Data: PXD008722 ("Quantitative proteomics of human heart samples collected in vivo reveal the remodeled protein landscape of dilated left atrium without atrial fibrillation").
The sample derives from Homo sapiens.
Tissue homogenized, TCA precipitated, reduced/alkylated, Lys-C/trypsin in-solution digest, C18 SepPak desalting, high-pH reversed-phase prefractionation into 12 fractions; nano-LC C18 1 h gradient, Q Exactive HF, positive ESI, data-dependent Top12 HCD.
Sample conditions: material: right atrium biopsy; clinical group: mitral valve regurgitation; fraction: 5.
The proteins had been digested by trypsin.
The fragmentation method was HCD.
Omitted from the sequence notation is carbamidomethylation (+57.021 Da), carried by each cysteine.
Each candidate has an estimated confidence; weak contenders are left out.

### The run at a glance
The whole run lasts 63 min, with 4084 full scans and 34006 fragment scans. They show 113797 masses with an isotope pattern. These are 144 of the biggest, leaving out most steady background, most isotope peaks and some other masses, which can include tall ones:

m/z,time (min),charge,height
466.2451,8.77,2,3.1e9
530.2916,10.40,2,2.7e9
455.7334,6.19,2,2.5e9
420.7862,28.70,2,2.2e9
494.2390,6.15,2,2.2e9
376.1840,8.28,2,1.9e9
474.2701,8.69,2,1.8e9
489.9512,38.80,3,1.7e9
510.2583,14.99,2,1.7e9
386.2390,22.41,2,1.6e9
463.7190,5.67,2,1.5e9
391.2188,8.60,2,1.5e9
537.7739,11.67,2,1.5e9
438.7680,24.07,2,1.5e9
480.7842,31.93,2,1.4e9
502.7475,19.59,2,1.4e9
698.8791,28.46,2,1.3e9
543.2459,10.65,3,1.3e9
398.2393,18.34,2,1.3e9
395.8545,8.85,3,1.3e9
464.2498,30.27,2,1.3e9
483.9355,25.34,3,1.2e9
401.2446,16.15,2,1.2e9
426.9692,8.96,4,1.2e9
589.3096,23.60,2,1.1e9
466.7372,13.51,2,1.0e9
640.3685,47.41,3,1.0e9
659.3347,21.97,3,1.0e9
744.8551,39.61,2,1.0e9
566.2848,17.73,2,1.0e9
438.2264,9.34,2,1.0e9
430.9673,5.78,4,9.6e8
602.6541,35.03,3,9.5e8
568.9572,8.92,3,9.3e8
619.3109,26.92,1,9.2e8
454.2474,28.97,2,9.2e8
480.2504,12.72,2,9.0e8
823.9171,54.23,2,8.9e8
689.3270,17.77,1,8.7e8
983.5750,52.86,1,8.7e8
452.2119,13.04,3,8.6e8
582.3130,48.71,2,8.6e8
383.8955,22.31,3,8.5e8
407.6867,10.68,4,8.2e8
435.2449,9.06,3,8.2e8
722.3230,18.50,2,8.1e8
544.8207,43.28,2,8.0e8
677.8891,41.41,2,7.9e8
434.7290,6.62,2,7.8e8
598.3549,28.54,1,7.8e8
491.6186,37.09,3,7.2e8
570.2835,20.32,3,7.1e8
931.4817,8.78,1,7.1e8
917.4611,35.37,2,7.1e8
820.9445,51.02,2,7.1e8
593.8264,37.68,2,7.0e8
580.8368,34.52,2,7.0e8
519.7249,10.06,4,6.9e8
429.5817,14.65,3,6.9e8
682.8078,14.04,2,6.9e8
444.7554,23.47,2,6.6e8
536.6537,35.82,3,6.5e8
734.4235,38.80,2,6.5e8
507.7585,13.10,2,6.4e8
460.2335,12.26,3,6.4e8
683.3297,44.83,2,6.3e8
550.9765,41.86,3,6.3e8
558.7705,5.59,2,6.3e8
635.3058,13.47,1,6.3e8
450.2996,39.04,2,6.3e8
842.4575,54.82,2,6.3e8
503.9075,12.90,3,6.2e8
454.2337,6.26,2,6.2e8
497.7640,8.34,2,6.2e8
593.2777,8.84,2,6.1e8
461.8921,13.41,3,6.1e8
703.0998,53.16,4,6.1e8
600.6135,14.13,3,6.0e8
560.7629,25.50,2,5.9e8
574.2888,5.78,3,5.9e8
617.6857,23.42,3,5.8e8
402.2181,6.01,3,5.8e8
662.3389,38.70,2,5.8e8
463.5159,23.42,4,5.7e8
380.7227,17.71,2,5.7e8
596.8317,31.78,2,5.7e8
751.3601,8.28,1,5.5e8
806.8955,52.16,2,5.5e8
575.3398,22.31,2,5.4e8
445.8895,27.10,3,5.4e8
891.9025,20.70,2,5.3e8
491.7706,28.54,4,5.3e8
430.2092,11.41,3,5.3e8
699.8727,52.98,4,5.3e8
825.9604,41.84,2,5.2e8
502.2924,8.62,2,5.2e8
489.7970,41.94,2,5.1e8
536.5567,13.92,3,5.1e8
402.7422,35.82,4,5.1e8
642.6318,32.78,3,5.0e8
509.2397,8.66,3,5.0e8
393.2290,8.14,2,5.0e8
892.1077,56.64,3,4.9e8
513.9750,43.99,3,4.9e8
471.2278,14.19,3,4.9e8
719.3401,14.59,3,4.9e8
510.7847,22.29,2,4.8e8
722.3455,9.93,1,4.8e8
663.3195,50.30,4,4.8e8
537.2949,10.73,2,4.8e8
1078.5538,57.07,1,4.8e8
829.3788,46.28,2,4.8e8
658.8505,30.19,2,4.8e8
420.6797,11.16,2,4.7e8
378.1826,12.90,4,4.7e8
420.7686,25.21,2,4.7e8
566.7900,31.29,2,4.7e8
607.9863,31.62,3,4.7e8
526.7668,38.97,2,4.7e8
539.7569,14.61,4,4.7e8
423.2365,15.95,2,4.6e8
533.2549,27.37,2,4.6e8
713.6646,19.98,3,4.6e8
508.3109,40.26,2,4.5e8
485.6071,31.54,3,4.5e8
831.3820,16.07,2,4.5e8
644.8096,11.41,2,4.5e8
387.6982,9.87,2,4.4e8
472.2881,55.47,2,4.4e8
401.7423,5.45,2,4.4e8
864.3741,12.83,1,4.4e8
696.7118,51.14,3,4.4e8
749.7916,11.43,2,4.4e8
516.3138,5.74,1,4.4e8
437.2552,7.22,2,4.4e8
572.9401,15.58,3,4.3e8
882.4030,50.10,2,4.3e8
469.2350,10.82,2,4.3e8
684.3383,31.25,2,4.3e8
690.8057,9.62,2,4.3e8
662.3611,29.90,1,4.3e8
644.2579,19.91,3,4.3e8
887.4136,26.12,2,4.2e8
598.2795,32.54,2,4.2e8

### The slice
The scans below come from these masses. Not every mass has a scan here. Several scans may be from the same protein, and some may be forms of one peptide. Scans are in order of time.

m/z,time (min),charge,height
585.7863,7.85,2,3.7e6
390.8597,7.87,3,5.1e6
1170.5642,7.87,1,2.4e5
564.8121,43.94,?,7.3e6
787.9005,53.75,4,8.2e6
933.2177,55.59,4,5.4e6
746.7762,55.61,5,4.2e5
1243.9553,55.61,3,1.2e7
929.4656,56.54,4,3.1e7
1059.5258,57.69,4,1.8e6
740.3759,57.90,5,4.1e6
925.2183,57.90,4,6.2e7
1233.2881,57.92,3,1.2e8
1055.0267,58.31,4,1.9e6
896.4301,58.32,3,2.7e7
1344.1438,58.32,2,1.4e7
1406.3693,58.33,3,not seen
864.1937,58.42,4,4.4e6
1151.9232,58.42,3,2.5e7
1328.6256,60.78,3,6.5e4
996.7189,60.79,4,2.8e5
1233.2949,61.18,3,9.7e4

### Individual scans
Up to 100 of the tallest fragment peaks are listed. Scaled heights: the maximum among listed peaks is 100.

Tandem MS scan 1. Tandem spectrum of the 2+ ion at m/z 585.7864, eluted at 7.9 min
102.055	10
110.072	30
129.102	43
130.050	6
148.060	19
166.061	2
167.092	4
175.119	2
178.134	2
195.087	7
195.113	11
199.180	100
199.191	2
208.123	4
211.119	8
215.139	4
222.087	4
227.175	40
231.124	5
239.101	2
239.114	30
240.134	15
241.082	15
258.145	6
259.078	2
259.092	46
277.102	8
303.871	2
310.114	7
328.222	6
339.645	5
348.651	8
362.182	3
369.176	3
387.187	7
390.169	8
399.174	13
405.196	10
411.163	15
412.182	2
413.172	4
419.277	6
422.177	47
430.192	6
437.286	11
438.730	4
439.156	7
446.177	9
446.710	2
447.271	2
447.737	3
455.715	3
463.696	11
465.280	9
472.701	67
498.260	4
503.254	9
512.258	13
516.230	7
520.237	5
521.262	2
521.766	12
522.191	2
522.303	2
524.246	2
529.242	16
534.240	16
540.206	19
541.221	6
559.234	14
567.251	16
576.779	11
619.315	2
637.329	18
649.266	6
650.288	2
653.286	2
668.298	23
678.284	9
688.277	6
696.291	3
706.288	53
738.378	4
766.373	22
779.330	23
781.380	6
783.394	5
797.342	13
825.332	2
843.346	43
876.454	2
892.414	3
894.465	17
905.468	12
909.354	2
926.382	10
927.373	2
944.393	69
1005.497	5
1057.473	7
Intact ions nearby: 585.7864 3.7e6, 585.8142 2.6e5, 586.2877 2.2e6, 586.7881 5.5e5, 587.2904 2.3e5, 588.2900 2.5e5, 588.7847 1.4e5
Sequences that fit:
1. IITHGDEKEE	99%
Source protein: Myosin regulatory light chain 2, atrial isoform (MYL7, Q01449)
Labelled peaks:
* 102.055 = imm. E
* 110.072 = imm. H
* 130.050 = y1-H2O
* 148.060 = y1
* 167.092 = internal HG-CO
* 195.087 = internal HG
* 199.180 = a2
* 211.119 = internal TH-CO
* 215.139 = internal IT
* 227.175 = b2
* 239.114 = internal TH
* 240.134 = internal EK-H2O
* 258.145 = internal EK
* 259.092 = y2-H2O
* 277.102 = y2
* 310.114 = internal HGD
* 328.222 = b3
* 387.187 = y3-H2O
* 405.196 = y3
* 411.163 = internal THGD
* 413.172 = y7-H2O²⁺
* 422.177 = y7²⁺
* 430.192 = internal GDEK
* 437.286 = a4
* 438.730 = b8-H2O²⁺
* 439.156 = internal HGDE
* 447.271 = b4-H2O
* 447.737 = b8²⁺
* 463.696 = y8-H2O²⁺
* 465.280 = b4
* 472.701 = y8²⁺
* 503.254 = b9-H2O²⁺
* 512.258 = b9²⁺
* 516.230 = y4-H2O
* 520.237 = y9-H2O²⁺
* 522.303 = b5
* 529.242 = y9²⁺
* 534.240 = y4
* 576.779 = prec-H2O²⁺
* 619.315 = b6-H2O
* 637.329 = b6
* 649.266 = y5
* 688.277 = y6-H2O
* 706.288 = y6
* 738.378 = a7
* 766.373 = b7
* 825.332 = y7-H2O
* 843.346 = y7
* 876.454 = b8-H2O
* 894.465 = b8
* 926.382 = y8-H2O
* 927.373 = y8-NH3
* 944.393 = y8
* 1005.497 = b9-H2O
* 1057.473 = y9

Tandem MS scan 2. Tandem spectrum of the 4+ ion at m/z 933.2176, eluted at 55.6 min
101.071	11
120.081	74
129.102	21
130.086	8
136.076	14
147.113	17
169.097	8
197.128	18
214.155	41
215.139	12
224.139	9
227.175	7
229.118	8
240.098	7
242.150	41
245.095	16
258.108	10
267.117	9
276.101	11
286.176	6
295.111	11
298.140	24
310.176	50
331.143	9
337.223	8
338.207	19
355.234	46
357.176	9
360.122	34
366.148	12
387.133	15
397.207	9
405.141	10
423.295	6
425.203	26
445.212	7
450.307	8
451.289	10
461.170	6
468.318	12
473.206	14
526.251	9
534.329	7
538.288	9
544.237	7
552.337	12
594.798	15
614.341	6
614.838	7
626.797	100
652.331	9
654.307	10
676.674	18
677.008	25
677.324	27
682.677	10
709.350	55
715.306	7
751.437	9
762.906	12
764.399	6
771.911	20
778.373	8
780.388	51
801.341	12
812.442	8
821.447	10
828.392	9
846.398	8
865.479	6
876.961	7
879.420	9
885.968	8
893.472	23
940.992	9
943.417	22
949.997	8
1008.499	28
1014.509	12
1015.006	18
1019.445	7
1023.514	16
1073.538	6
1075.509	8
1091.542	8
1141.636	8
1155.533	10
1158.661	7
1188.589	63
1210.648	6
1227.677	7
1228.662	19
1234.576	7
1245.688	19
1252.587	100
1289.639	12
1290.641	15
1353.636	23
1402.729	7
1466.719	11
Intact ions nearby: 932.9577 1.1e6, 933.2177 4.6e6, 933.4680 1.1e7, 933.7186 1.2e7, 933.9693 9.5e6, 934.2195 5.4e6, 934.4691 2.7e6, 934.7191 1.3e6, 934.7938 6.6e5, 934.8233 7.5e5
Sequences that fit:
1. QLLLTQADKFSPAEVEQM(+15.99)FALTPM(+15.99)DLAGNIDYK	99%
Source protein: Myosin regulatory light chain 2, atrial isoform (MYL7, Q01449)
Labelled peaks:
* 101.071 = a1
* 120.081 = imm. F
* 129.102 = y1-H2O
* 130.086 = y1-NH3
* 136.076 = imm. Y
* 147.113 = y1
* 169.097 = internal PA
* 197.128 = internal LT-H2O
* 214.155 = a2
* 215.139 = internal LT
* 224.139 = b2-H2O
* 227.175 = internal LL
* 229.118 = internal EV
* 240.098 = internal EQ-H2O
* 242.150 = b2
* 245.095 = internal PM(+15.99)
* 258.108 = internal EQ
* 267.117 = internal M(+15.99)F-CO
* 276.101 = internal QM(+15.99)
* 286.176 = internal ALT
* 295.111 = internal M(+15.99)F
* 298.140 = internal PAE
* 310.176 = y2
* 337.223 = b3-H2O
* 338.207 = b3-NH3
* 355.234 = b3
* 357.176 = internal VEQ
* 360.122 = internal PM(+15.99)D
* 366.148 = internal M(+15.99)FA
* 387.133 = internal EQM(+15.99)-H2O
* 397.207 = internal PAEV
* 405.141 = internal EQM(+15.99)
* 425.203 = y3
* 450.307 = b4-H2O
* 451.289 = b4-NH3
* 461.170 = internal TPM(+15.99)D
* 468.318 = b4
* 473.206 = internal PM(+15.99)DL
* 526.251 = internal PAEVE
* 538.288 = y4
* 552.337 = b5-NH3
* 594.798 = y11-CH4SO²⁺
* 614.341 = b11-H2O²⁺
* 614.838 = b11-NH3²⁺
* 626.797 = y11²⁺
* 652.331 = y5
* 654.307 = internal PAEVEQ
* 677.324 = y12²⁺
* 709.350 = y6
* 751.437 = b7-NH3
* 762.906 = b14-H2O²⁺
* 771.911 = b14²⁺
* 780.388 = y7
* 812.442 = b15-H2O²⁺
* 821.447 = b15²⁺
* 865.479 = b8-H2O
* 876.961 = b16-H2O²⁺
* 885.968 = b16²⁺
* 893.472 = y8
* 940.992 = b17-H2O²⁺
* 949.997 = b17²⁺
* 1008.499 = y9
* 1014.509 = b18-H2O²⁺
* 1015.006 = b18-NH3²⁺
* 1023.514 = b18²⁺
* 1091.542 = y10-CH4SO
* 1155.533 = y10
* 1158.661 = b10
* 1188.589 = y11-CH4SO
* 1227.677 = b11-H2O
* 1228.662 = b11-NH3
* 1234.576 = y11-H2O
* 1245.688 = b11
* 1252.587 = y11
* 1289.639 = y12-CH4SO
* 1290.641 = y12-CH4SO iso1
* 1353.636 = y12
* 1402.729 = y13-CH4SO
* 1466.719 = y13

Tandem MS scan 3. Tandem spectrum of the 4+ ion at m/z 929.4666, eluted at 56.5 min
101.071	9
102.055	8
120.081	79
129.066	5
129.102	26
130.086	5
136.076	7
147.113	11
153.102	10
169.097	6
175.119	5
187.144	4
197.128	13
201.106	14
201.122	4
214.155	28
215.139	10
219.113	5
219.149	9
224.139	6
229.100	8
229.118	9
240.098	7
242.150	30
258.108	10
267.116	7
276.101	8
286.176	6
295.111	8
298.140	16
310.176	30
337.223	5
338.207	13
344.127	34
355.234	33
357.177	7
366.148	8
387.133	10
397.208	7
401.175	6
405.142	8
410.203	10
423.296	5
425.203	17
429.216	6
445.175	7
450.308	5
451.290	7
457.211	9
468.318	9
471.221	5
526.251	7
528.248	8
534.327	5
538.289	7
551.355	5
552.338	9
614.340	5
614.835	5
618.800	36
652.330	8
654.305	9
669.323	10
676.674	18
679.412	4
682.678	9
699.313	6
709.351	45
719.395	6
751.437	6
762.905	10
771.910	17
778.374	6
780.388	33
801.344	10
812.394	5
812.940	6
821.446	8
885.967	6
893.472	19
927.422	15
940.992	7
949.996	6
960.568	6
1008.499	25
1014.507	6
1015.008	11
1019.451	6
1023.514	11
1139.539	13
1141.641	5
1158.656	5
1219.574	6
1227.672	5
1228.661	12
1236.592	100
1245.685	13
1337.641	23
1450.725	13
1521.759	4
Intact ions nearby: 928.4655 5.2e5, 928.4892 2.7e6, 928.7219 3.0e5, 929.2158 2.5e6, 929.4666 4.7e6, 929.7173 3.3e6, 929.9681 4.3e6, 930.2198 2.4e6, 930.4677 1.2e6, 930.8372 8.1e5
Sequences that fit:
1. QLLLTQADKFSPAEVEQM(+15.99)FALTPMDLAGNIDYK via the M+1 peak	99%
Source protein: Myosin regulatory light chain 2, atrial isoform (MYL7, Q01449)
Labelled peaks:
* 101.071 = a1
* 102.055 = imm. E
* 120.081 = imm. F
* 129.066 = internal AG
* 129.102 = y1-H2O
* 130.086 = y1-NH3
* 136.076 = imm. Y
* 147.113 = y1
* 169.097 = internal PA
* 187.144 = internal LT-CO
* 197.128 = internal LT-H2O
* 201.106 = internal PM-CO
* 201.122 = internal EV-CO
* 214.155 = a2
* 215.139 = internal LT
* 219.113 = internal FA
* 224.139 = b2-H2O
* 229.100 = internal PM
* 229.118 = internal EV
* 240.098 = internal EQ-H2O
* 242.150 = b2
* 258.108 = internal EQ
* 267.116 = internal M(+15.99)F-CO
* 276.101 = internal QM(+15.99)
* 286.176 = internal ALT
* 295.111 = internal M(+15.99)F
* 298.140 = internal PAE
* 310.176 = y2
* 337.223 = b3-H2O
* 338.207 = b3-NH3
* 344.127 = internal PMD
* 355.234 = b3
* 357.177 = internal VEQ
* 366.148 = internal M(+15.99)FA
* 387.133 = internal EQM(+15.99)-H2O
* 397.208 = internal PAEV
* 405.142 = internal EQM(+15.99)
* 425.203 = y3
* 445.175 = internal TPMD
* 450.308 = b4-H2O
* 451.290 = b4-NH3
* 457.211 = internal PMDL
* 468.318 = b4
* 526.251 = internal PAEVE
* 528.248 = internal PMDLA
* 538.289 = y4
* 551.355 = b5-H2O
* 552.338 = b5-NH3
* 614.340 = b11-H2O²⁺
* 614.835 = b11-NH3²⁺
* 618.800 = y11²⁺
* 652.330 = y5
* 654.305 = internal PAEVEQ
* 669.323 = y12²⁺
* 679.412 = b6-H2O
* 709.351 = y6
* 751.437 = b7-NH3
* 762.905 = b14-H2O²⁺
* 771.910 = b14²⁺
* 780.388 = y7
* 812.940 = b15-NH3²⁺
* 821.446 = b15²⁺
* 885.967 = b16²⁺
* 893.472 = y8
* 940.992 = b17-H2O²⁺
* 949.996 = b17²⁺
* 1008.499 = y9
* 1014.507 = b18-H2O²⁺
* 1015.008 = b18-NH3²⁺
* 1023.514 = b18²⁺
* 1139.539 = y10
* 1158.656 = b10
* 1219.574 = y11-NH3
* 1227.672 = b11-H2O
* 1228.661 = b11-NH3
* 1236.592 = y11
* 1245.685 = b11
* 1337.641 = y12
* 1450.725 = y13
* 1521.759 = y14

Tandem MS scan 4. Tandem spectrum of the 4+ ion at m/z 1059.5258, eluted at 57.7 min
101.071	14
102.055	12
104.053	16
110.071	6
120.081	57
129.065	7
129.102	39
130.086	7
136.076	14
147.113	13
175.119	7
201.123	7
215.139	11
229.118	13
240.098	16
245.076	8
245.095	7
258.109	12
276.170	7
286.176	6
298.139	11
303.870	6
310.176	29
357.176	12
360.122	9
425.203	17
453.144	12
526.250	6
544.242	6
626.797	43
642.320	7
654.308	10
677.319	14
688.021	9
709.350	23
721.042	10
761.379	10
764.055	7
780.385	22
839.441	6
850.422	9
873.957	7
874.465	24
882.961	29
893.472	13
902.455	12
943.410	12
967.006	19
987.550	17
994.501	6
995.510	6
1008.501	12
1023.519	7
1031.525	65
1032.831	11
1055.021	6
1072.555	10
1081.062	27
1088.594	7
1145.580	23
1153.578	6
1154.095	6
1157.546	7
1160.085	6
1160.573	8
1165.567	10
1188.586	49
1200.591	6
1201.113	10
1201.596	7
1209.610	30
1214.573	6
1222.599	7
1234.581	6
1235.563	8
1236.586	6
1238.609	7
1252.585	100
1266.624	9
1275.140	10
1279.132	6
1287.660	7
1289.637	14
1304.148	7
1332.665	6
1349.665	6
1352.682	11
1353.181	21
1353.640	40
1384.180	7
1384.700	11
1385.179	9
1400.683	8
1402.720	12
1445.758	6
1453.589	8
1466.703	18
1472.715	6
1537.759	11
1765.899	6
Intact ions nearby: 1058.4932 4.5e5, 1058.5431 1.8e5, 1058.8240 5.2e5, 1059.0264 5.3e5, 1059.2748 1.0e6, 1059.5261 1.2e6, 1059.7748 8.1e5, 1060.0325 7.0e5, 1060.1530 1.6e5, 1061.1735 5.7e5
Sequences that fit:
1. DEFKQLLLTQADKFSPAEVEQMFALTPM(+15.99)DLAGNIDYK via the M+2 peak	90%
2. DEFKQLLLTQADKFSPAEVEQMFALTP(+15.99)MDLAGNIDYK via the M+2 peak	10%
Source protein: Myosin regulatory light chain 2, atrial isoform (MYL7, Q01449)
Labelled peaks for the leading candidate:
* 101.071 = imm. Q
* 102.055 = imm. E
* 104.053 = imm. M
* 120.081 = imm. F
* 129.065 = internal AG
* 129.102 = y1-H2O
* 130.086 = y1-NH3
* 136.076 = imm. Y
* 147.113 = y1
* 201.123 = internal EV-CO
* 215.139 = internal LT
* 229.118 = internal EV
* 240.098 = internal EQ-H2O
* 245.076 = b2
* 245.095 = internal PM(+15.99)
* 258.109 = internal EQ
* 276.170 = internal FK
* 286.176 = internal ALT
* 298.139 = internal PAE
* 310.176 = y2
* 357.176 = internal VEQ
* 360.122 = internal PM(+15.99)D
* 425.203 = y3
* 526.250 = internal PAEVE
* 544.242 = internal PM(+15.99)DLA
* 626.797 = y11²⁺
* 654.308 = internal PAEVEQ
* 677.319 = y12²⁺
* 688.021 = b18³⁺
* 709.350 = y6
* 721.042 = b19³⁺
* 761.379 = b6
* 764.055 = b20³⁺
* 780.385 = y7
* 839.441 = b14²⁺
* 850.422 = b22³⁺
* 873.957 = b15-H2O²⁺
* 874.465 = b7
* 882.961 = b15²⁺
* 893.472 = y8
* 967.006 = b17²⁺
* 987.550 = b8
* 994.501 = b26³⁺
* 1008.501 = y9
* 1031.525 = b18²⁺
* 1072.555 = b19-NH3²⁺
* 1081.062 = b19²⁺
* 1088.594 = b9
* 1145.580 = b20²⁺
* 1188.586 = y11-CH4SO
* 1209.610 = b21²⁺
* 1234.581 = y11-H2O
* 1235.563 = y11-NH3
* 1238.609 = y33³⁺
* 1252.585 = y11
* 1266.624 = b22-NH3²⁺
* 1275.140 = b22²⁺
* 1289.637 = y12-CH4SO
* 1353.640 = y12
* 1384.180 = b24²⁺
* 1384.700 = b12-H2O
* 1402.720 = b12
* 1537.759 = y14

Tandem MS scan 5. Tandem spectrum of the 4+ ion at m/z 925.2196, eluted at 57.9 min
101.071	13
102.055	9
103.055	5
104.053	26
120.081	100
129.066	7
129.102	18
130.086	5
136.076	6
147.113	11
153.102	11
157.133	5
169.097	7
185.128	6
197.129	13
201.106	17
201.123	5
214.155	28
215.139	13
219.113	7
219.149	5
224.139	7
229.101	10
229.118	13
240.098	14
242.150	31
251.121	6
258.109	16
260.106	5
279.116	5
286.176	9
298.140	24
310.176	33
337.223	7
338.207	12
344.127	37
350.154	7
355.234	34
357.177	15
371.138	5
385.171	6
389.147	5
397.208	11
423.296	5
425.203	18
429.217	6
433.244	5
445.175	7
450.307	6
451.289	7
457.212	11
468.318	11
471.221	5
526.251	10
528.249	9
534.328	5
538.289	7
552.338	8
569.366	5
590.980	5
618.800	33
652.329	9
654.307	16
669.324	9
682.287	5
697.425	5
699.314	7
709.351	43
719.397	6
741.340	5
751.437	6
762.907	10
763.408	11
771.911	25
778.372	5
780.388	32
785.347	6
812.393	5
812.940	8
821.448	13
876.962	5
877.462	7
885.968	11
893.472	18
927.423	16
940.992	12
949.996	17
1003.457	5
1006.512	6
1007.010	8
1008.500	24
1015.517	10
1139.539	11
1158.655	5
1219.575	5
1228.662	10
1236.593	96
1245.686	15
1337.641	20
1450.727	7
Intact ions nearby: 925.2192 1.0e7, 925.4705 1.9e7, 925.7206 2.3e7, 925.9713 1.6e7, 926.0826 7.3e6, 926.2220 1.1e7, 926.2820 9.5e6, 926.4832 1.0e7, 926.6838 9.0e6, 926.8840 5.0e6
Compared with scan 2, this peptide measures about 31.99 Da lighter. The peaks in common include scan 2's y2, y3, y4, y5, y6, y7, y8 and y9.
Sequences that fit:
1. QLLLTQADKFSPAEVEQMFALTPMDLAGNIDYK	99%
Source protein: Myosin regulatory light chain 2, atrial isoform (MYL7, Q01449)
Labelled peaks:
* 101.071 = a1
* 102.055 = imm. E
* 104.053 = imm. M
* 120.081 = imm. F
* 129.066 = internal AG
* 129.102 = y1-H2O
* 130.086 = y1-NH3
* 136.076 = imm. Y
* 147.113 = y1
* 157.133 = internal AL-CO
* 169.097 = internal PA
* 185.128 = internal AL
* 197.129 = internal LT-H2O
* 201.106 = internal PM-CO
* 201.123 = internal EV-CO
* 214.155 = a2
* 215.139 = internal LT
* 219.113 = internal FA
* 224.139 = b2-H2O
* 229.101 = internal PM
* 229.118 = internal EV
* 240.098 = internal EQ-H2O
* 242.150 = b2
* 251.121 = internal MF-CO
* 258.109 = internal EQ
* 260.106 = internal QM
* 279.116 = internal MF
* 286.176 = internal ALT
* 298.140 = internal PAE
* 310.176 = y2
* 337.223 = b3-H2O
* 338.207 = b3-NH3
* 344.127 = internal PMD
* 350.154 = internal MFA
* 355.234 = b3
* 357.177 = internal VEQ
* 371.138 = internal EQM-H2O
* 385.171 = internal SPAE
* 389.147 = internal EQM
* 397.208 = internal PAEV
* 425.203 = y3
* 433.244 = internal FALT
* 445.175 = internal TPMD
* 450.307 = b4-H2O
* 451.289 = b4-NH3
* 457.212 = internal PMDL
* 468.318 = b4
* 526.251 = internal PAEVE
* 528.249 = internal PMDLA
* 538.289 = y4
* 552.338 = b5-NH3
* 569.366 = b5
* 618.800 = y11²⁺
* 652.329 = y5
* 654.307 = internal PAEVEQ
* 669.324 = y12²⁺
* 697.425 = b6
* 709.351 = y6
* 751.437 = b7-NH3
* 762.907 = b14-H2O²⁺
* 763.408 = b14-H2O²⁺ iso1
* 771.911 = b14²⁺
* 780.388 = y7
* 812.940 = b15-NH3²⁺
* 821.448 = b15²⁺
* 876.962 = b16-H2O²⁺
* 877.462 = b16-NH3²⁺
* 885.968 = b16²⁺
* 893.472 = y8
* 940.992 = b17-H2O²⁺
* 949.996 = b17²⁺
* 1006.512 = b18-H2O²⁺
* 1007.010 = b18-NH3²⁺
* 1008.500 = y9
* 1015.517 = b18²⁺
* 1139.539 = y10
* 1158.655 = b10
* 1219.575 = y11-NH3
* 1228.662 = b11-NH3
* 1236.593 = y11
* 1245.686 = b11
* 1337.641 = y12
* 1450.727 = y13

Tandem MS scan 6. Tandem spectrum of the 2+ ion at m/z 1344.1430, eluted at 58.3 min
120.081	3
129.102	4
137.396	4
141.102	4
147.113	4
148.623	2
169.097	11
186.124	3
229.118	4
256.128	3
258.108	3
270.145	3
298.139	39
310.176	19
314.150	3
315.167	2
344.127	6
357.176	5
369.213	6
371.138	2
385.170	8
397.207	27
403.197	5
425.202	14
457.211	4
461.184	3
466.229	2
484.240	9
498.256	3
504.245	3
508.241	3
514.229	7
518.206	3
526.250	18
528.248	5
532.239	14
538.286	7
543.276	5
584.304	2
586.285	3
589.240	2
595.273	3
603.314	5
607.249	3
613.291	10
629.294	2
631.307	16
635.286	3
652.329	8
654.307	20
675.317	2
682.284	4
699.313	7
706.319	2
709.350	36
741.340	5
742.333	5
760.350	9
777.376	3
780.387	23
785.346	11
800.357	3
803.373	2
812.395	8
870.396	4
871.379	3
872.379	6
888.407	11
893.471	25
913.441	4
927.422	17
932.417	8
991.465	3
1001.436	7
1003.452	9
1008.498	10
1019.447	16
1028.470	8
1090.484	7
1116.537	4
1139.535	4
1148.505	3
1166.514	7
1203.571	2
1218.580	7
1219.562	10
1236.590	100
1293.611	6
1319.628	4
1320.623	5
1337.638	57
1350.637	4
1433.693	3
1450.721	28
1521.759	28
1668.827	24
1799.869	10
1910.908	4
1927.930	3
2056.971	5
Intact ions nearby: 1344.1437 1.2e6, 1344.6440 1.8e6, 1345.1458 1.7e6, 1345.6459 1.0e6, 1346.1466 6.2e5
Relative to scan 5, the neutral mass is about 1010.58 Da lighter. Recurring here: scan 5's y6, y7, y8, y9, y10, y11, y12 and y13.
Sequences that fit:
1. FSPAEVEQMFALTPMDLAGNIDYK	99%
Source protein: Myosin regulatory light chain 2, atrial isoform (MYL7, Q01449)
Labelled peaks:
* 120.081 = imm. F
* 129.102 = y1-H2O
* 141.102 = internal PA-CO
* 147.113 = y1
* 169.097 = internal PA
* 229.118 = internal EV
* 256.128 = internal SPA
* 258.108 = internal EQ
* 298.139 = internal PAE
* 310.176 = y2
* 314.150 = b3-H2O
* 344.127 = internal PMD
* 357.176 = internal VEQ
* 385.170 = internal SPAE
* 397.207 = internal PAEV
* 403.197 = b4
* 425.202 = y3
* 457.211 = internal PMDL
* 504.245 = a5
* 514.229 = b5-H2O
* 526.250 = internal PAEVE
* 528.248 = internal PMDLA
* 532.239 = b5
* 538.286 = y4
* 603.314 = a6
* 613.291 = b6-H2O
* 631.307 = b6
* 652.329 = y5
* 654.307 = internal PAEVEQ
* 709.350 = y6
* 742.333 = b7-H2O
* 760.350 = b7
* 780.387 = y7
* 870.396 = b8-H2O
* 871.379 = b8-NH3
* 888.407 = b8
* 893.471 = y8
* 991.465 = y9-NH3
* 1001.436 = b9-H2O
* 1008.498 = y9
* 1019.447 = b9
* 1139.535 = y10
* 1148.505 = b10-H2O
* 1166.514 = b10
* 1218.580 = y11-H2O
* 1236.590 = y11
* 1319.628 = y12-H2O
* 1320.623 = y12-NH3
* 1337.638 = y12
* 1350.637 = b12
* 1450.721 = y13
* 1521.759 = y14
* 1668.827 = y15
* 1799.869 = y16
* 1910.908 = y17-NH3
* 1927.930 = y17
* 2056.971 = y18

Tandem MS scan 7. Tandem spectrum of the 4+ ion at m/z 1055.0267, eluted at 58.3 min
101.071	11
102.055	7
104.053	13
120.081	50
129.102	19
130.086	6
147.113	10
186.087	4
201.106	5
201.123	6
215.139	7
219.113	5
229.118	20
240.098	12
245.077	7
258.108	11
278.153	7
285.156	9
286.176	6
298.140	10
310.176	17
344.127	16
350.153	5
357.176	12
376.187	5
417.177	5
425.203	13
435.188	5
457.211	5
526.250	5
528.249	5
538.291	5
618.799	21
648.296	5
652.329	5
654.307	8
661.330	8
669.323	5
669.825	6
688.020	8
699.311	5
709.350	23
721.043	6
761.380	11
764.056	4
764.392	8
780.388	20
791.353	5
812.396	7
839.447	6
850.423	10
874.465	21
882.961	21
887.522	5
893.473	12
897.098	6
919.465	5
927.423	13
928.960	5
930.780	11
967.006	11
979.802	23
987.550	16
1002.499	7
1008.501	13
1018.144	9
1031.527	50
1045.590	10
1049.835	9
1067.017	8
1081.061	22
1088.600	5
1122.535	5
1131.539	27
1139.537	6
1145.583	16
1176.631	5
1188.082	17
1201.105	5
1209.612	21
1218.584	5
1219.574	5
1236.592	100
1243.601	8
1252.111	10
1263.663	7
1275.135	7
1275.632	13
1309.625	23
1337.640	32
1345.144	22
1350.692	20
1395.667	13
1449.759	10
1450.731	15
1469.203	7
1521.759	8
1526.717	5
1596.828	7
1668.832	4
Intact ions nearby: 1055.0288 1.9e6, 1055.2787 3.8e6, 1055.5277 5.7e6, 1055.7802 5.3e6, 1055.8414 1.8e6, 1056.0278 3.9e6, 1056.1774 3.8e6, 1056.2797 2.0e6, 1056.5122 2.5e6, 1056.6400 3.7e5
Against scan 5, this peptide measures about 519.23 Da heavier. Shared peaks include that scan's y8, y9, y10, y11, y11²⁺, y12, y12²⁺ and y13. Shifted by that mass, divided by the ion's charge: that scan's b2 to 761.380 (b6 here), b3 to 874.465 (b7 here), b4 to 987.550 (b8 here), b5 to 1088.600 (b9 here), b14²⁺ to 1031.527 (b18²⁺ here).
Sequences that fit:
1. DEFKQLLLTQADKFSPAEVEQMFALTPMDLAGNIDYK	99%
Source protein: Myosin regulatory light chain 2, atrial isoform (MYL7, Q01449)
Labelled peaks:
* 101.071 = imm. Q
* 102.055 = imm. E
* 104.053 = imm. M
* 120.081 = imm. F
* 129.102 = y1-H2O
* 130.086 = y1-NH3
* 147.113 = y1
* 201.123 = internal EV-CO
* 215.139 = internal LT
* 219.113 = internal FA
* 229.118 = internal EV
* 240.098 = internal EQ-H2O
* 245.077 = b2
* 258.108 = internal EQ
* 285.156 = internal GNI
* 286.176 = internal ALT
* 298.140 = internal PAE
* 310.176 = y2
* 344.127 = internal PMD
* 350.153 = internal MFA
* 357.176 = internal VEQ
* 425.203 = y3
* 457.211 = internal PMDL
* 526.250 = internal PAEVE
* 528.249 = internal PMDLA
* 538.291 = y4
* 618.799 = y11²⁺
* 648.296 = b5
* 652.329 = y5
* 654.307 = internal PAEVEQ
* 669.323 = y12²⁺
* 669.825 = y12²⁺ iso1
* 688.020 = b18³⁺
* 709.350 = y6
* 721.043 = b19³⁺
* 761.380 = b6
* 764.056 = b20³⁺
* 764.392 = b20³⁺ iso1
* 780.388 = y7
* 839.447 = b14²⁺
* 850.423 = b22³⁺
* 874.465 = b7
* 882.961 = b15²⁺
* 893.473 = y8
* 967.006 = b17²⁺
* 987.550 = b8
* 1008.501 = y9
* 1031.527 = b18²⁺
* 1081.061 = b19²⁺
* 1088.600 = b9
* 1139.537 = y10
* 1145.583 = b20²⁺
* 1201.105 = b21-NH3²⁺
* 1209.612 = b21²⁺
* 1218.584 = y11-H2O
* 1219.574 = y11-NH3
* 1236.592 = y11
* 1275.135 = b22²⁺
* 1275.632 = b22²⁺ iso1
* 1337.640 = y12
* 1450.731 = y13
* 1521.759 = y14
* 1668.832 = y15

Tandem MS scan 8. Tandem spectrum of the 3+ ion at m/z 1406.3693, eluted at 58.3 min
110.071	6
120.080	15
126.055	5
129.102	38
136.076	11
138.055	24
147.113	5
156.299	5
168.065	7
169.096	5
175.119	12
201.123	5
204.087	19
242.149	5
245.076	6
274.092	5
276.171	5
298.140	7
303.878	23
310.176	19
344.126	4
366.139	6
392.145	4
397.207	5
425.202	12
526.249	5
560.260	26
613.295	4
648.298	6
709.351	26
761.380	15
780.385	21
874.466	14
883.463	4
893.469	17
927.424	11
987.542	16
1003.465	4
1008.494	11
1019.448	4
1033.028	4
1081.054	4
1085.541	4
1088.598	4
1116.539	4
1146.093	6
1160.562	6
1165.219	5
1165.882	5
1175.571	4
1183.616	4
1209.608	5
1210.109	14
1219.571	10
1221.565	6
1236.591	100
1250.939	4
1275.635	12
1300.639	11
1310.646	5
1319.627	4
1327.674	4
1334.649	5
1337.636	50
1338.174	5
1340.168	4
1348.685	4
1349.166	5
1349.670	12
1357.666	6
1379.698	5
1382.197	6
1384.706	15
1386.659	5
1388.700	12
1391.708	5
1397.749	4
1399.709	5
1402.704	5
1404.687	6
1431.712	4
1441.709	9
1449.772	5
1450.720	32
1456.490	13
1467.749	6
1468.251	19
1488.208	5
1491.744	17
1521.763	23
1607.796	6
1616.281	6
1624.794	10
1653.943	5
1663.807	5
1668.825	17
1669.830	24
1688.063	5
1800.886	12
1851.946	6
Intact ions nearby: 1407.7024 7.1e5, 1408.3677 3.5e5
Same neutral mass as scan 7, at another charge and at about the same time. Shared peaks include that scan's y7, y8, y9, y11, y12, y13, y14 and y15.
Sequences that fit:
1. DEFKQLLLTQADKFSPAEVEQMFALTPMDLAGNIDYK	99%
Source protein: Myosin regulatory light chain 2, atrial isoform (MYL7, Q01449)
Labelled peaks:
* 120.080 = imm. F
* 129.102 = y1-H2O
* 136.076 = imm. Y
* 147.113 = y1
* 169.096 = internal PA
* 242.149 = internal QL
* 245.076 = b2
* 276.171 = internal FK
* 298.140 = internal PAE
* 310.176 = y2
* 344.126 = internal PMD
* 392.145 = b3
* 397.207 = internal PAEV
* 425.202 = y3
* 526.249 = internal PAEVE
* 648.298 = b5
* 709.351 = y6
* 761.380 = b6
* 780.385 = y7
* 874.466 = b7
* 893.469 = y8
* 987.542 = b8
* 1008.494 = y9
* 1081.054 = b19²⁺
* 1088.598 = b9
* 1209.608 = b21²⁺
* 1210.109 = b21²⁺ iso1
* 1219.571 = y11-NH3
* 1236.591 = y11
* 1319.627 = y12-H2O
* 1337.636 = y12
* 1384.706 = b12-H2O
* 1402.704 = b12
* 1431.712 = b25-H2O²⁺
* 1450.720 = y13
* 1521.763 = y14
* 1663.807 = y30-NH3²⁺
* 1668.825 = y15
* 1669.830 = y15 iso1

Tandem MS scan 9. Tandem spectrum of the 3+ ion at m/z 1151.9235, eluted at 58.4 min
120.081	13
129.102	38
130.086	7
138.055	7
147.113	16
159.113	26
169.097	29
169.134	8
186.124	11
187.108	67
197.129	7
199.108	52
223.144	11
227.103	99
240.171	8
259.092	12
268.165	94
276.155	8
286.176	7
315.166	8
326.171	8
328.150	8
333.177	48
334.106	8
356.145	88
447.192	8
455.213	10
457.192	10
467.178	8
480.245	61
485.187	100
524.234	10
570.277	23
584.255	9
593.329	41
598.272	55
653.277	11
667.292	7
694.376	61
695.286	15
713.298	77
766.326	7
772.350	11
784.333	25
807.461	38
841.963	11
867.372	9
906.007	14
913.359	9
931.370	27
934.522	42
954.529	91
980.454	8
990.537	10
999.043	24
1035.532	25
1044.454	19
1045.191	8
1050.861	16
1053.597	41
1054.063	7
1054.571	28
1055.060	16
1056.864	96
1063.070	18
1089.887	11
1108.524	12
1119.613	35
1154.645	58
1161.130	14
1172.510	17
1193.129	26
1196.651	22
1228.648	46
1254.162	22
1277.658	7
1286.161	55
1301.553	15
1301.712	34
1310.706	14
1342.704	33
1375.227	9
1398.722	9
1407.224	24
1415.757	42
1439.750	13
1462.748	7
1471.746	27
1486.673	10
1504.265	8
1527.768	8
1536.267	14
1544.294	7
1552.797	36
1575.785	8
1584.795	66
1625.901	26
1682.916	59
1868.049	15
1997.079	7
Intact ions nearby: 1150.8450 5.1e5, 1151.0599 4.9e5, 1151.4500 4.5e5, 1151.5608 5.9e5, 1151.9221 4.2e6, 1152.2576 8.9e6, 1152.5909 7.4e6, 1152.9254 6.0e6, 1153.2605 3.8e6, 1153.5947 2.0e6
Sequences that fit:
1. VSVPEEELDAM(+15.99)LQEGKGPINFTVFLTLFGEK	99%
Source protein: Myosin regulatory light chain 2, atrial isoform (MYL7, Q01449)
Labelled peaks:
* 120.081 = imm. F
* 129.102 = y1-H2O
* 130.086 = y1-NH3
* 147.113 = y1
* 159.113 = a2
* 169.097 = b2-H2O
* 169.134 = internal VP-CO
* 186.124 = internal GK
* 187.108 = b2
* 197.129 = internal VP
* 199.108 = internal PE-CO
* 227.103 = internal PE
* 259.092 = internal EE
* 268.165 = b3-H2O
* 276.155 = y2
* 286.176 = b3
* 315.166 = y3-H2O
* 326.171 = internal VPE
* 333.177 = y3
* 334.106 = internal DAM(+15.99)
* 356.145 = internal PEE
* 447.192 = internal LDAM(+15.99)
* 455.213 = internal VPEE
* 480.245 = y4
* 485.187 = internal PEEE
* 593.329 = y5
* 598.272 = internal PEEEL
* 694.376 = y6
* 713.298 = internal PEEELD
* 807.461 = y7
* 841.963 = y15²⁺
* 906.007 = y16²⁺
* 934.522 = y17²⁺
* 954.529 = y8
* 980.454 = b9-H2O
* 999.043 = y18²⁺
* 1053.597 = y9
* 1054.063 = y19-H2O²⁺
* 1056.864 = y28³⁺
* 1063.070 = y19²⁺
* 1089.887 = y29³⁺
* 1119.613 = y20²⁺
* 1154.645 = y10
* 1161.130 = y21-CH4SO²⁺
* 1193.129 = y21²⁺
* 1196.651 = y22-CH4SO²⁺
* 1228.648 = y22²⁺
* 1254.162 = y23-CH4SO²⁺
* 1277.658 = y23-NH3²⁺
* 1286.161 = y23²⁺
* 1301.712 = y11
* 1310.706 = y24-CH4SO²⁺
* 1342.704 = y24²⁺
* 1375.227 = y25-CH4SO²⁺
* 1398.722 = y12-NH3
* 1407.224 = y25²⁺
* 1415.757 = y12
* 1439.750 = y26-CH4SO²⁺
* 1462.748 = y26-H2O²⁺
* 1471.746 = y26²⁺
* 1504.265 = y27-CH4SO²⁺
* 1536.267 = y27²⁺
* 1552.797 = y28-CH4SO²⁺
* 1575.785 = y28-H2O²⁺
* 1584.795 = y28²⁺
* 1625.901 = y14
* 1682.916 = y15
* 1997.079 = y18

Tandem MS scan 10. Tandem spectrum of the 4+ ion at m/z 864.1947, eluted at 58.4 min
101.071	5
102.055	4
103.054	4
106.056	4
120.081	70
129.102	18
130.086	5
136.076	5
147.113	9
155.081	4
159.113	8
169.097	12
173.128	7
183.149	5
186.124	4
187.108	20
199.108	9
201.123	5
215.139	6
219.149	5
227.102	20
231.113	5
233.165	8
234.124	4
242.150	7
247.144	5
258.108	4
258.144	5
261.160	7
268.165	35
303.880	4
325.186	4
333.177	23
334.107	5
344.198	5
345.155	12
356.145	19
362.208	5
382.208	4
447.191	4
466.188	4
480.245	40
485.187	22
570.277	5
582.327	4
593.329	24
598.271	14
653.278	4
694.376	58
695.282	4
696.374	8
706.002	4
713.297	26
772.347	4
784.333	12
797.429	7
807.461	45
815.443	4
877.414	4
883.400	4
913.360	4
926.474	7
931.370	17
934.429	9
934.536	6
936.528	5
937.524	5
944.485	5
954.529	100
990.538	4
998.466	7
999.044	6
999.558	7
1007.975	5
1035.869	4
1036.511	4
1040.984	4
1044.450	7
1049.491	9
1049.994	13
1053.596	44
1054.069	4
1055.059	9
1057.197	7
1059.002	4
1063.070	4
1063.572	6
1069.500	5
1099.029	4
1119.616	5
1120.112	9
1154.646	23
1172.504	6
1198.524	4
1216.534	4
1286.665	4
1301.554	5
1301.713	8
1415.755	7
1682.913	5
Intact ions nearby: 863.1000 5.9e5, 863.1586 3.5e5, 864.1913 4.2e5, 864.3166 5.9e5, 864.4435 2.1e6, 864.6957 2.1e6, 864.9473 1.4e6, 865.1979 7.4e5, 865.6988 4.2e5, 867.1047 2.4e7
Same neutral mass as scan 9, in a different charge state and at about the same time. Recurring here: scan 9's y9, y10, y11, y12, y15, y18²⁺, y19²⁺ and y20²⁺.
Sequences that fit:
1. VSVPEEELDAM(+15.99)LQEGKGPINFTVFLTLFGEK	99%
Source protein: Myosin regulatory light chain 2, atrial isoform (MYL7, Q01449)
Labelled peaks:
* 101.071 = imm. Q
* 102.055 = imm. E
* 120.081 = imm. F
* 129.102 = y1-H2O
* 130.086 = y1-NH3
* 147.113 = y1
* 155.081 = internal GP
* 159.113 = a2
* 169.097 = b2-H2O
* 173.128 = internal TV-CO
* 186.124 = internal GK
* 187.108 = b2
* 199.108 = internal PE-CO
* 201.123 = internal TV
* 215.139 = internal LT
* 219.149 = internal VF-CO
* 227.102 = internal PE
* 233.165 = internal FL-CO
* 242.150 = internal LQ
* 247.144 = internal VF
* 258.108 = internal QE
* 258.144 = y2-H2O
* 261.160 = internal FL
* 268.165 = b3-H2O
* 325.186 = internal PIN
* 333.177 = y3
* 334.107 = internal DAM(+15.99)
* 344.198 = internal FLT-H2O
* 356.145 = internal PEE
* 362.208 = internal FLT
* 382.208 = internal GPIN
* 447.191 = internal LDAM(+15.99)
* 480.245 = y4
* 485.187 = internal PEEE
* 593.329 = y5
* 598.271 = internal PEEEL
* 694.376 = y6
* 713.297 = internal PEEELD
* 807.461 = y7
* 877.414 = b16-H2O²⁺
* 954.529 = y8
* 998.466 = b9
* 999.044 = y18²⁺
* 1053.596 = y9
* 1054.069 = y19-H2O²⁺
* 1063.070 = y19²⁺
* 1063.572 = y19²⁺ iso1
* 1069.500 = b10
* 1119.616 = y20²⁺
* 1120.112 = y20²⁺ iso1
* 1154.646 = y10
* 1198.524 = b11-H2O
* 1216.534 = b11
* 1301.713 = y11
* 1415.755 = y12
* 1682.913 = y15

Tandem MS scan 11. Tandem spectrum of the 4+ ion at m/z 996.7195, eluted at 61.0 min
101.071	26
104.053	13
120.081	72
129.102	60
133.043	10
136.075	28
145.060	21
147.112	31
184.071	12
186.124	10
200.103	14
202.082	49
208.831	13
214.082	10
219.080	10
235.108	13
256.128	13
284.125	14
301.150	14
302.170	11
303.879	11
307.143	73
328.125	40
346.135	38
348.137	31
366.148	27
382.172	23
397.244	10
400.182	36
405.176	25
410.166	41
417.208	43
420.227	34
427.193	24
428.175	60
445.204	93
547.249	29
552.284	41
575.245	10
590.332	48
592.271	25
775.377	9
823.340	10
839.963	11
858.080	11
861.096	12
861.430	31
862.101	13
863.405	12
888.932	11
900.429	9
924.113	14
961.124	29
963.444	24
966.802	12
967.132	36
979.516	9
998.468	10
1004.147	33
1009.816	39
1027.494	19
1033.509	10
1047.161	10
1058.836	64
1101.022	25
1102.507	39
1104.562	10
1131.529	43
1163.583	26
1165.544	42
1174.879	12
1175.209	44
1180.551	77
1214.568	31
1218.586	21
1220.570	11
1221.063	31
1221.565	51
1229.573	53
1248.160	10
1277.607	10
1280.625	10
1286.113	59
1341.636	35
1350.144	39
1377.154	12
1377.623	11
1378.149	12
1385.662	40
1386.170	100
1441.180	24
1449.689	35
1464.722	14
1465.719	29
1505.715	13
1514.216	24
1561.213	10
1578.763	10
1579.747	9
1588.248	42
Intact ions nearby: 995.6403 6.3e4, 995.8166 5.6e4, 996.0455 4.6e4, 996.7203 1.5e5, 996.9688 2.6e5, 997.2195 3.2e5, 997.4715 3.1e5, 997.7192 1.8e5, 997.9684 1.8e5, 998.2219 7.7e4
Sequences that fit:
1. GSSNVFSMFEQAQIQEFKEAFSCIDQNRDGIICK	99%
Source protein: Myosin regulatory light chain 2, atrial isoform (MYL7, Q01449)
Labelled peaks:
* 101.071 = imm. Q
* 104.053 = imm. M
* 120.081 = imm. F
* 129.102 = y1-H2O
* 133.043 = imm. C(cam)
* 145.060 = b2
* 147.112 = y1
* 184.071 = internal SN-H2O
* 200.103 = internal QA
* 202.082 = internal SN
* 214.082 = b3-H2O
* 219.080 = internal SM
* 235.108 = internal FS
* 301.150 = internal SNV
* 307.143 = y2
* 328.125 = b4-H2O
* 346.135 = b4
* 348.137 = internal FSM-H2O
* 366.148 = internal FSM
* 405.176 = internal FEQ
* 417.208 = a5
* 420.227 = y3
* 427.193 = b5-H2O
* 428.175 = b5-NH3
* 445.204 = b5
* 552.284 = y9²⁺
* 575.245 = b6-NH3
* 590.332 = y5
* 592.271 = b6
* 863.405 = y14²⁺
* 900.429 = y22³⁺
* 924.113 = y23³⁺
* 963.444 = y16²⁺
* 966.802 = y24³⁺
* 967.132 = y24³⁺ iso1
* 1009.816 = y25³⁺
* 1027.494 = y17²⁺
* 1058.836 = y26³⁺
* 1101.022 = y18²⁺
* 1102.507 = y27³⁺
* 1131.529 = y28³⁺
* 1165.544 = y19²⁺
* 1180.551 = y29³⁺
* 1218.586 = y10
* 1220.570 = y20-H2O²⁺
* 1221.063 = y20-NH3²⁺
* 1221.565 = y20-NH3²⁺ iso1
* 1229.573 = y20²⁺
* 1277.607 = y21-NH3²⁺
* 1286.113 = y21²⁺
* 1341.636 = y22-NH3²⁺
* 1350.144 = y22²⁺
* 1377.154 = y23-NH3²⁺
* 1385.662 = y23²⁺
* 1386.170 = y23²⁺ iso1
* 1441.180 = y24-NH3²⁺
* 1449.689 = y24²⁺
* 1505.715 = y25-NH3²⁺
* 1514.216 = y25²⁺

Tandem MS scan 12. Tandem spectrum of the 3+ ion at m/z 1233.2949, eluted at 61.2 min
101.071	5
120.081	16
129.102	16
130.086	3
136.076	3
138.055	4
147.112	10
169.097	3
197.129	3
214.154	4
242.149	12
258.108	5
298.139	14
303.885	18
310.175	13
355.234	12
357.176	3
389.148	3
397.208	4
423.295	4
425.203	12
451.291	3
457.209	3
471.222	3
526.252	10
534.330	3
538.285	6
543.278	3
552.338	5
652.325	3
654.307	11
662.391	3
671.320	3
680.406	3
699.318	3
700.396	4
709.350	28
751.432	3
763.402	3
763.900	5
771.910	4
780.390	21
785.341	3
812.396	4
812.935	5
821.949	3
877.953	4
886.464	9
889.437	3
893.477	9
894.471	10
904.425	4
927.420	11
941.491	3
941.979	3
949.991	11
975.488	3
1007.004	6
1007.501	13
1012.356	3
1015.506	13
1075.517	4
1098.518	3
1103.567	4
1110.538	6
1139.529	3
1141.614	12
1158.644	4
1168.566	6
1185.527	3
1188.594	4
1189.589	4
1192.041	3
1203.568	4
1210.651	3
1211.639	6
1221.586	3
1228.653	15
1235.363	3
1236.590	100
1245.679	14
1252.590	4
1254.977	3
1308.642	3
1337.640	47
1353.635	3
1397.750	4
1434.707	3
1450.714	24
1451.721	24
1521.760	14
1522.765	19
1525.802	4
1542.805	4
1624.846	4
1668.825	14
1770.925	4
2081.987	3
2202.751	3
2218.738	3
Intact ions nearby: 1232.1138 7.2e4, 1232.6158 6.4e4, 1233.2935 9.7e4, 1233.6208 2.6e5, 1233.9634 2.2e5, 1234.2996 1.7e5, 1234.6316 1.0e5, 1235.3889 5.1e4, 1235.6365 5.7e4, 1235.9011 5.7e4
Same neutral mass as scan 5, in a different charge state, but 3 min later. Recurring here: scan 5's y5, y6, y7, y8, y10, y11, y12 and y13.
Sequences that fit:
1. QLLLTQADKFSPAEVEQMFALTPMDLAGNIDYK	99%
Source protein: Myosin regulatory light chain 2, atrial isoform (MYL7, Q01449)
Labelled peaks:
* 101.071 = a1
* 120.081 = imm. F
* 129.102 = y1-H2O
* 130.086 = y1-NH3
* 136.076 = imm. Y
* 147.112 = y1
* 169.097 = internal PA
* 214.154 = a2
* 242.149 = b2
* 258.108 = internal EQ
* 298.139 = internal PAE
* 310.175 = y2
* 355.234 = b3
* 357.176 = internal VEQ
* 389.148 = internal EQM
* 397.208 = internal PAEV
* 425.203 = y3
* 451.291 = b4-NH3
* 457.209 = internal PMDL
* 526.252 = internal PAEVE
* 538.285 = y4
* 552.338 = b5-NH3
* 652.325 = y5
* 654.307 = internal PAEVEQ
* 709.350 = y6
* 751.432 = b7-NH3
* 763.402 = b14-NH3²⁺
* 763.900 = b14-NH3²⁺ iso1
* 771.910 = b14²⁺
* 780.390 = y7
* 812.935 = b15-NH3²⁺
* 893.477 = y8
* 949.991 = b17²⁺
* 1007.004 = b18-NH3²⁺
* 1007.501 = b18-NH3²⁺ iso1
* 1015.506 = b18²⁺
* 1139.529 = y10
* 1141.614 = b10-NH3
* 1158.644 = b10
* 1228.653 = b11-NH3
* 1236.590 = y11
* 1245.679 = b11
* 1337.640 = y12
* 1450.714 = y13
* 1451.721 = y13 iso1
* 1521.760 = y14
* 1522.765 = y14 iso1
* 1542.805 = b14
* 1624.846 = b15-NH3
* 1668.825 = y15
* 1770.925 = b16

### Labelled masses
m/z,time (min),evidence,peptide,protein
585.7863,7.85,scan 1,IITHGDEKEE,MYL7
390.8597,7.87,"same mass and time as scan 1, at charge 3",IITHGDEKEE,MYL7
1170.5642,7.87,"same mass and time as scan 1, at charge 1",IITHGDEKEE,MYL7
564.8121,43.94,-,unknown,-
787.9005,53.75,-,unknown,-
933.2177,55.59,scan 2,QLLLTQADKFSPAEVEQM(+15.99)FALTPM(+15.99)DLAGNIDYK,MYL7
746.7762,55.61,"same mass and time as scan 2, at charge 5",QLLLTQADKFSPAEVEQM(+15.99)FALTPM(+15.99)DLAGNIDYK,MYL7
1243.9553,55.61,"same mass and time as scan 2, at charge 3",QLLLTQADKFSPAEVEQM(+15.99)FALTPM(+15.99)DLAGNIDYK,MYL7
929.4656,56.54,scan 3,QLLLTQADKFSPAEVEQM(+15.99)FALTPMDLAGNIDYK via the M+1 peak,MYL7
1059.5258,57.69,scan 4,DEFKQLLLTQADKFSPAEVEQMFALTPM(+15.99)DLAGNIDYK via the M+2 peak (site uncertain),MYL7
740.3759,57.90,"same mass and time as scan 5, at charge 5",QLLLTQADKFSPAEVEQMFALTPMDLAGNIDYK,MYL7
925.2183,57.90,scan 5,QLLLTQADKFSPAEVEQMFALTPMDLAGNIDYK,MYL7
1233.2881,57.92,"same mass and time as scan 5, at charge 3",QLLLTQADKFSPAEVEQMFALTPMDLAGNIDYK,MYL7
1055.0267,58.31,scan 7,DEFKQLLLTQADKFSPAEVEQMFALTPMDLAGNIDYK,MYL7
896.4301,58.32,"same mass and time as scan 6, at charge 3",FSPAEVEQMFALTPMDLAGNIDYK,MYL7
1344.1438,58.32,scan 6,FSPAEVEQMFALTPMDLAGNIDYK,MYL7
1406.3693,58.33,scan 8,DEFKQLLLTQADKFSPAEVEQMFALTPMDLAGNIDYK,MYL7
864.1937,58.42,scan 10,VSVPEEELDAM(+15.99)LQEGKGPINFTVFLTLFGEK,MYL7
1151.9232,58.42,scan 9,VSVPEEELDAM(+15.99)LQEGKGPINFTVFLTLFGEK,MYL7
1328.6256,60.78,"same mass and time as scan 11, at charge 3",GSSNVFSMFEQAQIQEFKEAFSCIDQNRDGIICK,MYL7
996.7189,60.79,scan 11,GSSNVFSMFEQAQIQEFKEAFSCIDQNRDGIICK,MYL7
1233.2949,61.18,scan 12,QLLLTQADKFSPAEVEQMFALTPMDLAGNIDYK,MYL7

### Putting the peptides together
- Scans 1, 2, 3, 4, 5, 6, 7, 8, 9, 10, 11 and 12: 6 peptides of Myosin regulatory light chain 2, atrial isoform (MYL7, Q01449). These scans cover residues 21-54, 67-97, 125-161 and 166-175 of its 175 residues.